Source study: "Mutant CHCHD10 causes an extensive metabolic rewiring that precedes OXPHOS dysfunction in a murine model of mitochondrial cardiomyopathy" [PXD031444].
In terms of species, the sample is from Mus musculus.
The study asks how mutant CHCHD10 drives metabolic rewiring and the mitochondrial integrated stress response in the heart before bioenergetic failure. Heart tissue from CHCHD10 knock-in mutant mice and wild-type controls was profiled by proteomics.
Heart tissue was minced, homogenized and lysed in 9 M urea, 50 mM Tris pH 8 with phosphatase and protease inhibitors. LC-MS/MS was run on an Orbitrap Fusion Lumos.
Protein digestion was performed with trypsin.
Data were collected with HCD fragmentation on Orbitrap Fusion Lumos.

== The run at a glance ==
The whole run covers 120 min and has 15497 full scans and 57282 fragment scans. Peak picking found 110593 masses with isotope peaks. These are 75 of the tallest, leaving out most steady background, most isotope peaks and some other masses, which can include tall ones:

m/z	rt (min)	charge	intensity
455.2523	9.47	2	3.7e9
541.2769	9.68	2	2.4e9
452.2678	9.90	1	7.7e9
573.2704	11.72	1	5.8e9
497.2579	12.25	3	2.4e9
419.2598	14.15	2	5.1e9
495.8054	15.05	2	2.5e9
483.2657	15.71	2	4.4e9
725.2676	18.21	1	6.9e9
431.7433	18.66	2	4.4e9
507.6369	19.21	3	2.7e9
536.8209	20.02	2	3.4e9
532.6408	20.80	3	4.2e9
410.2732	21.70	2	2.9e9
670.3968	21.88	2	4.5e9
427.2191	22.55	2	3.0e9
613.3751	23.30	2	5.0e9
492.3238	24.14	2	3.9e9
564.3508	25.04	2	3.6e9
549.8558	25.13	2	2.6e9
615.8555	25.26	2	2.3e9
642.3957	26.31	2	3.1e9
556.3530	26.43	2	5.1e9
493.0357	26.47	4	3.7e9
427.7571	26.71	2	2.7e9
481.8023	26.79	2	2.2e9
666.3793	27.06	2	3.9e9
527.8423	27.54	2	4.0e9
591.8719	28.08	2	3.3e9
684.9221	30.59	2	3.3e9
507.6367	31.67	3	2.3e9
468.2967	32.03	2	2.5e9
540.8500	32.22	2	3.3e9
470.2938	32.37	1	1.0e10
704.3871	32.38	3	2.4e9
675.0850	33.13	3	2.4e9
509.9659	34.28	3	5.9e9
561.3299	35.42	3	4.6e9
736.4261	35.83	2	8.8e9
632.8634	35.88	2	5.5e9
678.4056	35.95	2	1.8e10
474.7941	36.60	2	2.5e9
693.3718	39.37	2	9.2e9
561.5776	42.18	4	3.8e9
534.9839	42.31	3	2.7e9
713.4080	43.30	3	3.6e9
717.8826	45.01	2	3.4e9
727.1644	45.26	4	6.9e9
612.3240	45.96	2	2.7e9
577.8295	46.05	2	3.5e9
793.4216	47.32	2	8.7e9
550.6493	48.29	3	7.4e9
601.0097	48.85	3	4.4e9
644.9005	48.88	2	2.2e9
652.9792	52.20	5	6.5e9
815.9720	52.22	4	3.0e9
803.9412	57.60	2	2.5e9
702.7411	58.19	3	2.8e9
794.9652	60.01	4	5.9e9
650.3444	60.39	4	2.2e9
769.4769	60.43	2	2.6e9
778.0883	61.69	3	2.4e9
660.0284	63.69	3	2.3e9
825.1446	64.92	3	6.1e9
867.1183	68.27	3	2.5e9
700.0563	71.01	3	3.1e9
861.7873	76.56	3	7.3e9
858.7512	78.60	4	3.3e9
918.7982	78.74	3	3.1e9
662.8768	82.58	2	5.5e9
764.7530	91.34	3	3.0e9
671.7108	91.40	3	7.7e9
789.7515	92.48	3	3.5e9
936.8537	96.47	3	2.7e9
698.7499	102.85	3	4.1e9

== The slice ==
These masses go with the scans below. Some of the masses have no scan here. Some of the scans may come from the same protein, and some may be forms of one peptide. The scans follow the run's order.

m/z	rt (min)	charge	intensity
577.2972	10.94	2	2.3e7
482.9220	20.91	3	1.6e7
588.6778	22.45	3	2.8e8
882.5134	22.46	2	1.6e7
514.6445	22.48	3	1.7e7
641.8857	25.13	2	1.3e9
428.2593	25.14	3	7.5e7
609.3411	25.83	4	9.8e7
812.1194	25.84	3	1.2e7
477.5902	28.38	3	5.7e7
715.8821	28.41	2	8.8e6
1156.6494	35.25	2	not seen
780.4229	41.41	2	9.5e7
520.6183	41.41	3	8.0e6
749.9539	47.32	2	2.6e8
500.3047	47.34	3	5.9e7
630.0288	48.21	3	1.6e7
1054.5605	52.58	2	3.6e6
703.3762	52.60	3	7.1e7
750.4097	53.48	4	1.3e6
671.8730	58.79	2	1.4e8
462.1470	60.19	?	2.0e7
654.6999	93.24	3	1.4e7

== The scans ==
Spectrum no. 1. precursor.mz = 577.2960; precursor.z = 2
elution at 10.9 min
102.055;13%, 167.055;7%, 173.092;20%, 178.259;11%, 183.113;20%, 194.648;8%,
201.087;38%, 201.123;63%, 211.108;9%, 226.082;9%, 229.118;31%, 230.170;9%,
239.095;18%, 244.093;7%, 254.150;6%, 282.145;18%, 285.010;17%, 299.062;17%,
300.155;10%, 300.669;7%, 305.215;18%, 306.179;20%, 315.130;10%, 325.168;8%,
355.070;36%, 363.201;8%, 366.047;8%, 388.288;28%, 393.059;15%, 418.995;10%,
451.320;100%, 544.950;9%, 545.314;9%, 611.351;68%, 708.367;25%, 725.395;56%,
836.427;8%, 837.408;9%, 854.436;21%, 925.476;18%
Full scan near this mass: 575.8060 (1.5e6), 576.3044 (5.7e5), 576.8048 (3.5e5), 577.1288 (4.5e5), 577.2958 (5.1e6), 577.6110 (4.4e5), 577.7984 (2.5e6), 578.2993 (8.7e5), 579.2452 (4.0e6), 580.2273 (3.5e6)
Fragment annotation: 102.055 a1; 173.092 AE-CO internal; 201.087 AE internal; 201.123 a2; 211.108 b2-H2O; 226.082 EN-H2O internal; 229.118 b2; 244.093 EN internal; 282.145 b3-H2O; 300.155 b3; 305.215 tag ion; 315.130 AEN internal; 451.320 y1; 611.351 y2; 708.367 y3-NH3; 725.395 y3; 836.427 y4-H2O; 837.408 y4-NH3; 854.436 y4; 925.476 y5
Proposed peptides:
1) EVAENC[Carbamidomethyl]K[TMTpro] 99%

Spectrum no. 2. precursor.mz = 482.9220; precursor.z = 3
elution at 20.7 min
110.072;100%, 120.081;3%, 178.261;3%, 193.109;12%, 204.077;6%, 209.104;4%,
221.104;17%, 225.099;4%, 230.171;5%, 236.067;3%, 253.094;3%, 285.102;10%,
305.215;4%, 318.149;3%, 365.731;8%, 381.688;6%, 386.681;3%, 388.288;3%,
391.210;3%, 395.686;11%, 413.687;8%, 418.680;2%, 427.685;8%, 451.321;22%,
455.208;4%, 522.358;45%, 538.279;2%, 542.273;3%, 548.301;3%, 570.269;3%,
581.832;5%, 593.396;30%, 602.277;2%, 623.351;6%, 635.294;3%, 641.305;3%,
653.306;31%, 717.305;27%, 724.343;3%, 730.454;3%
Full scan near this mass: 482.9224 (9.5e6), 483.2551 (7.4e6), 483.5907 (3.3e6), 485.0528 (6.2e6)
Fragment annotation: 110.072 immonium H; 120.081 immonium F; 209.104 HA internal; 221.104 b2-CH4SO; 225.099 DH-CO internal; 253.094 DH internal; 285.102 b2; 305.215 tag ion; 318.149 M[Oxidation]GL internal; 365.731 y4++; 391.210 b4-CH4SO; 418.680 b7-H2O++; 427.685 b7++; 451.321 y1; 455.208 b4; 522.358 y2; 538.279 b5-CH4SO; 581.832 y8++; 593.396 y3; 602.277 b5; 653.306 b6-CH4SO; 717.305 b6; 730.454 y4
Proposed peptides:
1) HM[Oxidation]GLFDHAAK[TMTpro] 90%
2) H[Oxidation]MGLFDHAAK[TMTpro] 10%

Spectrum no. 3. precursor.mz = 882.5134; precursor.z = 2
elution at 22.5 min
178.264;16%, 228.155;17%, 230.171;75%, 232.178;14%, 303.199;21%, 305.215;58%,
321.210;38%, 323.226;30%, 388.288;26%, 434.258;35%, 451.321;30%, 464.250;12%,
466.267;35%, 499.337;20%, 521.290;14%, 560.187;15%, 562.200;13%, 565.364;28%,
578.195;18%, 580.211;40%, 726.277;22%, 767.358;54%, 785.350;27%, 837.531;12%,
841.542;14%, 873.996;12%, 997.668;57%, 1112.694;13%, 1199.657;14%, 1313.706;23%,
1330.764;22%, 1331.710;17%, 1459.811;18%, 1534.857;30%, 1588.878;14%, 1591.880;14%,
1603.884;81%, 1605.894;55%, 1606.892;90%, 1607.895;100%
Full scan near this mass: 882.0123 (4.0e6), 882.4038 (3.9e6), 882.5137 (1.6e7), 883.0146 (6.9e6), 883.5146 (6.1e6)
Fragment annotation: 305.215 tag ion; 434.258 b1; 451.321 y1; 521.290 b2; 565.364 y2; 767.358 b4; 873.996 p-NH3++; 997.668 y3; 1112.694 y4; 1199.657 b5; 1313.706 b6; 1330.764 y6
Proposed peptides:
1) [TMTpro]-ESMDK[TMTpro]NK[TMTpro] 99%

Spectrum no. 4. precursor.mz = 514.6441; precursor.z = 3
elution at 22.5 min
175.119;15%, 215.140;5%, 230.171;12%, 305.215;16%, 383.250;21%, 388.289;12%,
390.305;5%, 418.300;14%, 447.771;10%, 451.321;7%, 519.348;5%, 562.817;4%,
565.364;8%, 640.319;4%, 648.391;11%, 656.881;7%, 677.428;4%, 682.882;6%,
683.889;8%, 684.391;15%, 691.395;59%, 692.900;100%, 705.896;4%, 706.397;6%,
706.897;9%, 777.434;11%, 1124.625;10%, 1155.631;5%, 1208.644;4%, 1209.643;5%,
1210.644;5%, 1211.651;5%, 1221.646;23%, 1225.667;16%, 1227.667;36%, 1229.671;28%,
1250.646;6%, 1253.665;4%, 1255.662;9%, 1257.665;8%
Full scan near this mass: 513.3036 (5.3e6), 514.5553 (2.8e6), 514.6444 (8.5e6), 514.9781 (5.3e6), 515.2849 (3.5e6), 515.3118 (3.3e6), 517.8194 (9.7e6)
Fragment annotation: 175.119 y1; 305.215 tag ion; 383.250 y4++; 390.305 a1; 418.300 b1; 447.771 y5++; 519.348 b2; 562.817 y7++; 648.391 b3; 677.428 y3-NH3; 777.434 b4; 1124.625 y7
Proposed peptides:
1) [TMTpro]-ITEEASK[TMTpro]R 98%

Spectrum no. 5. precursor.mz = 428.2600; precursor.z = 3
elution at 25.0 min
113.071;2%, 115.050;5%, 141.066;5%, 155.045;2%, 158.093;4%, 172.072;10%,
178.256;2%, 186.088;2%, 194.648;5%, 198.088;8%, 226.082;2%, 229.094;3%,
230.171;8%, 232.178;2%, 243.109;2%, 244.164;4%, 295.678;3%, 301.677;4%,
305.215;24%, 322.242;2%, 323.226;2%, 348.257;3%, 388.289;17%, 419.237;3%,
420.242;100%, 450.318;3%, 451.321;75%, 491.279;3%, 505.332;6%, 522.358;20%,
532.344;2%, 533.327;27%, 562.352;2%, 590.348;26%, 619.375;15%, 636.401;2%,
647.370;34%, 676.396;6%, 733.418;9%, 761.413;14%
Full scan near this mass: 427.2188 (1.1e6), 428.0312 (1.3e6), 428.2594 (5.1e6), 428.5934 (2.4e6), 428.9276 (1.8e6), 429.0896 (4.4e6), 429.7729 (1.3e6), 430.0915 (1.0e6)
Fragment annotation: 115.050 GG internal; 158.093 NA-CO internal; 172.072 GN internal; 186.088 NA internal; 229.094 GGN internal; 243.109 GNA internal; 305.215 tag ion; 420.242 b1; 451.321 y1; 505.332 a2; 522.358 y2; 533.327 b2; 562.352 a3; 590.348 b3; 619.375 y3-NH3; 636.401 y3; 647.370 b4; 676.396 y4-NH3; 733.418 y5-NH3; 761.413 b5
Proposed peptides:
1) [TMTpro]-DLGGNAK[TMTpro] 99%

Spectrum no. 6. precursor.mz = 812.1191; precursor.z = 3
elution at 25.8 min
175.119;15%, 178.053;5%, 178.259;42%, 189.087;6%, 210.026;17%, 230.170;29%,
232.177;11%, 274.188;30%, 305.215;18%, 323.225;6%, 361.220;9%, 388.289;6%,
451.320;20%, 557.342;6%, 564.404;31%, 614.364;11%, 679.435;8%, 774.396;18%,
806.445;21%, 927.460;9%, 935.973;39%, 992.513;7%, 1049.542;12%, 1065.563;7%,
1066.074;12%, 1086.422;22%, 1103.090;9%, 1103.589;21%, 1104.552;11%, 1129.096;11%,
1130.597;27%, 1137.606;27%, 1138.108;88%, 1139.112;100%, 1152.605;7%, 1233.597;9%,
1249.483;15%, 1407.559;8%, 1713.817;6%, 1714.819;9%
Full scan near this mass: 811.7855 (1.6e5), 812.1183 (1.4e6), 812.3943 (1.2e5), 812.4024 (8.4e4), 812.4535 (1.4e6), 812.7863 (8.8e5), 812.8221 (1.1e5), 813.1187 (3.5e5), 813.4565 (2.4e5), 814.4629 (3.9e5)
Fragment annotation: 305.215 tag ion; 451.320 y1; 564.404 y2; 679.435 y3; 806.445 p-NH3+++; 927.460 b10-NH3++; 935.973 b10++; 992.513 b11++; 1049.542 b6
Proposed peptides:
1) [TMTpro]-C[Carbamidomethyl]REVAENC[Carbamidomethyl]K[TMTpro]DIK[TMTpro] 90%

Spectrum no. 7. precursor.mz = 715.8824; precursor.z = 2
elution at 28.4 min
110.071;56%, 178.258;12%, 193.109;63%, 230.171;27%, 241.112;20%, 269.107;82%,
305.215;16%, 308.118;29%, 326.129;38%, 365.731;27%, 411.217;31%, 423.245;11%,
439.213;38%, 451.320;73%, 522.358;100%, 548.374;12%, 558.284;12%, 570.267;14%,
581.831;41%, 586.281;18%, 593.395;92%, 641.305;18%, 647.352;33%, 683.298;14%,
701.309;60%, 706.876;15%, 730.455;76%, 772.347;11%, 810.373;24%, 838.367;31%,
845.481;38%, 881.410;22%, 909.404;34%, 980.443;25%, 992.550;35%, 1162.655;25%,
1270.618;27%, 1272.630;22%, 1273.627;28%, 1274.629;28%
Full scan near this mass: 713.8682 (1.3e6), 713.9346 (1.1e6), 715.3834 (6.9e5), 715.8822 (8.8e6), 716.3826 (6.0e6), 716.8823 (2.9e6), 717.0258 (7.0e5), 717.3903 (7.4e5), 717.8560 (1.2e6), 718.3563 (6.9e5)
Relative to scan 2, this peptide measures about 15.99 Da lighter. Recurring here: scan 2's y1, y2, y3, y4 and y8++. Moved by the same mass: that scan's b2 to 269.107, b4 to 439.213, b5 to 586.281, b6 to 701.309.
Fragment annotation: 110.071 immonium H; 241.112 a2; 269.107 b2; 305.215 tag ion; 308.118 b3-H2O; 326.129 b3; 411.217 a4; 423.245 y5++; 439.213 b4; 451.320 y1; 522.358 y2; 558.284 a5; 581.831 y8++; 586.281 b5; 593.395 y3; 647.352 y9++; 683.298 b6-H2O; 701.309 b6; 706.876 p-H2O++; 730.455 y4; 810.373 a7; 838.367 b7; 845.481 y5; 881.410 a8; 909.404 b8; 980.443 b9; 992.550 y6; 1162.655 y8
Proposed peptides:
1) HMGLFDHAAK[TMTpro] 99%

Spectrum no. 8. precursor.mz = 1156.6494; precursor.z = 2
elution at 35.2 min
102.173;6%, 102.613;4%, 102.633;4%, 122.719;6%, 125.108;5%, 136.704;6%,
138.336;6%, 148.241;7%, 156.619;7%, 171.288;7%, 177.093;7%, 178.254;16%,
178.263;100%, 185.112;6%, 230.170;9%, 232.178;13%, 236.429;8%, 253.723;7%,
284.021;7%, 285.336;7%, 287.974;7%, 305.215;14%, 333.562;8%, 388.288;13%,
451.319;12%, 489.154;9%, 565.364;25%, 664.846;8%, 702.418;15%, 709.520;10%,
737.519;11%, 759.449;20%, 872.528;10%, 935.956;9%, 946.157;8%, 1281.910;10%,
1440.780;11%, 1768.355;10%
Fragment annotation: 305.215 tag ion; 451.319 y1; 565.364 y2; 702.418 y3; 709.520 a1; 737.519 b1; 759.449 y4; 872.528 y5; 1440.780 b7
Proposed peptides:
1) [TMTpro]-K[TMTpro]GDEC[Carbamidomethyl]ELLGHNK[TMTpro] 99%

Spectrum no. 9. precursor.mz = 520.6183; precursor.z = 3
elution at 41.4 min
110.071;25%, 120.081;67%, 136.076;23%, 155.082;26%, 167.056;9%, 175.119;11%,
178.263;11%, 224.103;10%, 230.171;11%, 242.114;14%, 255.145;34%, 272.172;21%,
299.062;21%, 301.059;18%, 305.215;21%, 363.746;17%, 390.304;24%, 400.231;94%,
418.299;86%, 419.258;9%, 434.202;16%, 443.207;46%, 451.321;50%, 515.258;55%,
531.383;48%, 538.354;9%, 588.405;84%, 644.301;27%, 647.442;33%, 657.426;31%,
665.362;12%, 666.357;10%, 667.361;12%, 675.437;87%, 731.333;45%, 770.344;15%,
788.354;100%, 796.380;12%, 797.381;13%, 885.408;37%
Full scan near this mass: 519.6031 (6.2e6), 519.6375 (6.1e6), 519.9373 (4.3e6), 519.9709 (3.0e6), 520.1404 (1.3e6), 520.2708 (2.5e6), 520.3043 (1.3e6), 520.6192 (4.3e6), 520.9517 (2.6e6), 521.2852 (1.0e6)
Fragment annotation: 155.082 PG internal; 175.119 y1; 224.103 GSP-H2O internal; 242.114 GSP internal; 255.145 y2-NH3; 272.172 y2; 305.215 tag ion; 390.304 a1; 400.231 y4; 418.299 b1; 434.202 y9-H2O++; 443.207 y9++; 515.258 y5; 531.383 b2; 588.405 b3; 644.301 y6; 647.442 a4; 657.426 b4-H2O; 675.437 b4; 731.333 y7; 770.344 y8-H2O; 788.354 y8; 885.408 y9
Proposed peptides:
1) [TMTpro]-LLGSPGSEDGAPR 99%

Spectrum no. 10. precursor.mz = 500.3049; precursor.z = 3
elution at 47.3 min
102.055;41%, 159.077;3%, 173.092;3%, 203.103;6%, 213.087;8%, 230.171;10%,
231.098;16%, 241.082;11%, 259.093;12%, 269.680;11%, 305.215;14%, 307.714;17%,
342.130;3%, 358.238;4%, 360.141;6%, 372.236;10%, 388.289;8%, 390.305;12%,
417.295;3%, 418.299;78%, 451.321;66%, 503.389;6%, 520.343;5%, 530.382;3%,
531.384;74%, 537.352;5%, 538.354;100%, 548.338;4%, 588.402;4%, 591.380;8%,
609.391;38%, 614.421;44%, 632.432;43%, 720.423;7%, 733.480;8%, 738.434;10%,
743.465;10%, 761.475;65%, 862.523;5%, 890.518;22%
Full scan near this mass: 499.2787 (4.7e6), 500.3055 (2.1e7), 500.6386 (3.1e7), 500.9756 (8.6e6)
Fragment annotation: 102.055 immonium E; 159.077 AS internal; 203.103 TE-CO internal; 213.087 TE-H2O internal; 231.098 TE internal; 241.082 EE-H2O internal; 259.093 EE internal; 269.680 y2++; 305.215 tag ion; 342.130 TEE-H2O internal; 360.141 TEE internal; 390.305 a1; 418.299 b1; 451.321 y1; 503.389 a2; 520.343 y2-H2O; 531.384 b2; 538.354 y2; 591.380 y3-H2O; 609.391 y3; 614.421 b3-H2O; 632.432 b3; 720.423 y4-H2O; 733.480 a4; 738.434 y4; 743.465 b4-H2O; 761.475 b4; 862.523 a5; 890.518 b5
Proposed peptides:
1) [TMTpro]-LITEEASK[TMTpro] 99%

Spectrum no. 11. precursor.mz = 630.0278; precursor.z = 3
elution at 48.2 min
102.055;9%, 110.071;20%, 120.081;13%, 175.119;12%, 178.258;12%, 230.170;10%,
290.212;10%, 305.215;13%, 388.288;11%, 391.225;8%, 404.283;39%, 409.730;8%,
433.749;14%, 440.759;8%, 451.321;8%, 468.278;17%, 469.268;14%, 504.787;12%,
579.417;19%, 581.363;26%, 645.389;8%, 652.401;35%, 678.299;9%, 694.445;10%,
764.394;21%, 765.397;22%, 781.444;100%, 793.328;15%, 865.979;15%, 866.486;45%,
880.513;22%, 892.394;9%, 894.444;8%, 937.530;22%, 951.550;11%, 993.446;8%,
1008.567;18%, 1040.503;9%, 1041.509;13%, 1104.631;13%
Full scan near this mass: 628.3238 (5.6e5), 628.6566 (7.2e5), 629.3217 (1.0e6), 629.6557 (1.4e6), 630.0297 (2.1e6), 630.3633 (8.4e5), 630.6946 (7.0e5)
Fragment annotation: 102.055 immonium E; 110.071 immonium H; 175.119 y1; 391.225 y6++; 440.759 y7++; 781.444 y6; 880.513 y7; 951.550 y8
Proposed peptides:
1) [TMTpro]-ALPYTSAVLHEVQR 45%

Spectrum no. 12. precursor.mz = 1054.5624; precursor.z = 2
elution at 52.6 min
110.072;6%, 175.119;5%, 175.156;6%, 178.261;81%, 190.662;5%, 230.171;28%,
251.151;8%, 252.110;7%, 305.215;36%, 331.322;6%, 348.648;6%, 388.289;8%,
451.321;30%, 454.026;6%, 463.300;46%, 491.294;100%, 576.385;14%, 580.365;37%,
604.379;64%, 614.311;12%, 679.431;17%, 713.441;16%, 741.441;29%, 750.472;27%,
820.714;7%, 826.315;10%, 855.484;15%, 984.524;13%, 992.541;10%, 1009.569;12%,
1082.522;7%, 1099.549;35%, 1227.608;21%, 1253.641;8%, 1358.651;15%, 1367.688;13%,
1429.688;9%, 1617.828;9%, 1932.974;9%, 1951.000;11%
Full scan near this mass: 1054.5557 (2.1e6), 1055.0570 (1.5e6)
Fragment annotation: 110.072 immonium H; 251.151 LH internal; 252.110 HN internal; 305.215 tag ion; 451.321 y1; 463.300 a1; 491.294 b1; 576.385 a2; 580.365 y2; 604.379 b2; 614.311 b7++; 679.431 y3; 713.441 a3; 741.441 b3; 750.472 y4; 855.484 b4; 984.524 b5; 992.541 y6-NH3; 1009.569 y6; 1082.522 b6-NH3; 1099.549 b6; 1227.608 b7; 1253.641 y8; 1358.651 b8; 1367.688 y9; 1429.688 b9; 1617.828 y11
Proposed peptides:
1) [TMTpro]-WLHNEDQMAVEK[TMTpro] 99%

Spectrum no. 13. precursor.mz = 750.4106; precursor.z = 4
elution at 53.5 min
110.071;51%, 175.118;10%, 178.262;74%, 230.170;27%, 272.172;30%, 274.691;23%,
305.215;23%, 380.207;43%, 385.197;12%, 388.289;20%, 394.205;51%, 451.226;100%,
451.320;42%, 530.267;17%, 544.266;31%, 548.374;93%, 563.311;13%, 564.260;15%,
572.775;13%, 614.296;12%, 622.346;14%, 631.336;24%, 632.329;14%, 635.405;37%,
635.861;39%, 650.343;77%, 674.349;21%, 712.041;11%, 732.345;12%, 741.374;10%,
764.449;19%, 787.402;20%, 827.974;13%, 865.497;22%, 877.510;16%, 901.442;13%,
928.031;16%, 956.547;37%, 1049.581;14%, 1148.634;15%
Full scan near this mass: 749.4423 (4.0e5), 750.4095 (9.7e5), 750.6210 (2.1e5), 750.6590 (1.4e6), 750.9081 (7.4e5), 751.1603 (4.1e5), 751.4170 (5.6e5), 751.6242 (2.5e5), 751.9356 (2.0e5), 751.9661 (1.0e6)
Fragment annotation: 110.071 immonium H; 274.691 y2++; 305.215 tag ion; 385.197 b6-H2O++; 394.205 b6++; 451.226 b7++; 451.320 y1; 544.266 b8++; 548.374 y2; 563.311 b4; 564.260 b9-NH3++; 572.775 b9++; 614.296 b10-H2O++; 622.346 a5; 631.336 b13+++; 632.329 b5-H2O; 635.405 y3; 650.343 b5; 674.349 b14+++; 712.041 b15+++; 764.449 y4; 787.402 b6; 827.974 y9++; 865.497 y5; 877.510 y10++; 901.442 b7; 928.031 y11++; 956.547 y12++; 1049.581 y13++
Proposed peptides:
1) [TMTpro]-GGSGSHNWGTVK[TMTpro]DELTESPK[TMTpro] 99%

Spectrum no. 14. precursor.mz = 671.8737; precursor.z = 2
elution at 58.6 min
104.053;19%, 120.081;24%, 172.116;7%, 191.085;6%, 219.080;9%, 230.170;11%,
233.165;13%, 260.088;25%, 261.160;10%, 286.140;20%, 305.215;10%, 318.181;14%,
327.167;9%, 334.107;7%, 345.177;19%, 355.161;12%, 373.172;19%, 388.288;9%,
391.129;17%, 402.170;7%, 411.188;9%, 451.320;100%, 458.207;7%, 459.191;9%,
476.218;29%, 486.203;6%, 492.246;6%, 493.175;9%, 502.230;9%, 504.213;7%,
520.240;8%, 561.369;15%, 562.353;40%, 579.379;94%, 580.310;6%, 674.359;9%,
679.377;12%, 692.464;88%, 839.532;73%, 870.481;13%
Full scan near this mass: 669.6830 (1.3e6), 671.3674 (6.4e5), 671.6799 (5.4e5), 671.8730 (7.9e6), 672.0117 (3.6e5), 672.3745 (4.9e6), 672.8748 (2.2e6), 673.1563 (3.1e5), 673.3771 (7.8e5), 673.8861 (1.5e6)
Fragment annotation: 104.053 immonium M; 120.081 immonium F; 191.085 a2; 219.080 b2; 233.165 LF-CO internal; 260.088 SDG internal; 261.160 LF internal; 286.140 DGL internal; 305.215 tag ion; 318.181 GLF internal; 334.107 b3; 373.172 SDGL internal; 391.129 b4; 451.320 y1; 476.218 a5; 486.203 b5-H2O; 504.213 b5; 561.369 y2-H2O; 562.353 y2-NH3; 579.379 y2; 692.464 y3; 839.532 y4
Proposed peptides:
1) MSDGLFLQK[TMTpro] 99%

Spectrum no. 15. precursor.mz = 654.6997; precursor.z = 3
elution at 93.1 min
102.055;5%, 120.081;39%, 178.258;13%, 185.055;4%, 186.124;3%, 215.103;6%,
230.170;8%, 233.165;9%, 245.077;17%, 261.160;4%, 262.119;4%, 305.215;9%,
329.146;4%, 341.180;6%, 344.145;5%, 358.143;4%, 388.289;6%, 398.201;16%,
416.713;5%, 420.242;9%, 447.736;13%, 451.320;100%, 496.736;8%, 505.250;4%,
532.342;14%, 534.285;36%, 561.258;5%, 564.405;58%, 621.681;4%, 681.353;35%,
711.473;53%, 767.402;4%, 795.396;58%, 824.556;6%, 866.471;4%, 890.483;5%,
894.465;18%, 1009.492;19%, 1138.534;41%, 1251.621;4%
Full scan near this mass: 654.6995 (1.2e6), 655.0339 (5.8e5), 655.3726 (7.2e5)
Fragment annotation: 102.055 immonium E; 120.081 immonium F; 215.103 VD internal; 233.165 IF-CO internal; 245.077 DE internal; 261.160 IF internal; 262.119 NF internal; 305.215 tag ion; 329.146 NVD internal; 344.145 VDE internal; 420.242 b1; 451.320 y1; 534.285 b2; 564.405 y2; 681.353 b3; 711.473 y3; 767.402 a4; 795.396 b4; 824.556 y4; 866.471 a5; 894.465 b5; 1009.492 b6; 1138.534 b7; 1251.621 b8
Proposed peptides:
1) [TMTpro]-DNFNVDEIFLK[TMTpro] 99%

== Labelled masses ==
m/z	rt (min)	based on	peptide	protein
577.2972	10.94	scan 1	EVAENC[Carbamidomethyl]K[TMTpro]	Idh3a
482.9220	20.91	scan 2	HM[Oxidation]GLFDHAAK[TMTpro] (site uncertain)	Idh3a
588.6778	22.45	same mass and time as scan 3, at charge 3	[TMTpro]-ESMDK[TMTpro]NK[TMTpro]	Idh3a
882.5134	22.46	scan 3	[TMTpro]-ESMDK[TMTpro]NK[TMTpro]	Idh3a
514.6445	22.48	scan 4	[TMTpro]-ITEEASK[TMTpro]R	Idh3a
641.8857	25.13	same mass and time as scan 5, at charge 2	[TMTpro]-DLGGNAK[TMTpro]	Idh3a
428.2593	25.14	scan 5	[TMTpro]-DLGGNAK[TMTpro]	Idh3a
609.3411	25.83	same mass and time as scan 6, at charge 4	[TMTpro]-C[Carbamidomethyl]REVAENC[Carbamidomethyl]K[TMTpro]DIK[TMTpro]	Idh3a
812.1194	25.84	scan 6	[TMTpro]-C[Carbamidomethyl]REVAENC[Carbamidomethyl]K[TMTpro]DIK[TMTpro]	Idh3a
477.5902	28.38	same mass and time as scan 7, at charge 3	HMGLFDHAAK[TMTpro]	Idh3a
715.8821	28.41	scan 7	HMGLFDHAAK[TMTpro]	Idh3a
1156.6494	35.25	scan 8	[TMTpro]-K[TMTpro]GDEC[Carbamidomethyl]ELLGHNK[TMTpro]	Tufm
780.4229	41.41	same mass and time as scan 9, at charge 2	[TMTpro]-LLGSPGSEDGAPR	Hsd17b8
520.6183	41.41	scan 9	[TMTpro]-LLGSPGSEDGAPR	Hsd17b8
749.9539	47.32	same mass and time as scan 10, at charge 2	[TMTpro]-LITEEASK[TMTpro]	Idh3a
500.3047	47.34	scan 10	[TMTpro]-LITEEASK[TMTpro]	Idh3a
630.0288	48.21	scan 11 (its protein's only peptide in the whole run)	[TMTpro]-ALPYTSAVLHEVQR (only a guess)	Cyp2w1, if the peptide is right (rests on one peptide)
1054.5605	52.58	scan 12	[TMTpro]-WLHNEDQMAVEK[TMTpro]	Taldo1
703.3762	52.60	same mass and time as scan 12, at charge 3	[TMTpro]-WLHNEDQMAVEK[TMTpro]	Taldo1
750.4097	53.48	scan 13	[TMTpro]-GGSGSHNWGTVK[TMTpro]DELTESPK[TMTpro]	Serbp1
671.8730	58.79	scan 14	MSDGLFLQK[TMTpro]	Idh3a
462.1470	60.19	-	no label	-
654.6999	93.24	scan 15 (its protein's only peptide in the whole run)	[TMTpro]-DNFNVDEIFLK[TMTpro]	Rab12 (rests on one peptide)

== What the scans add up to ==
- Scans 1, 2, 3, 4, 5, 6, 7, 10 and 14: 8 peptides of Isocitrate dehydrogenase [NAD] subunit alpha, mitochondrial (Idh3a, Q9D6R2). These scans cover residues 86-92, 170-178, 206-226, 317-326 and 344-350 of its 366 residues.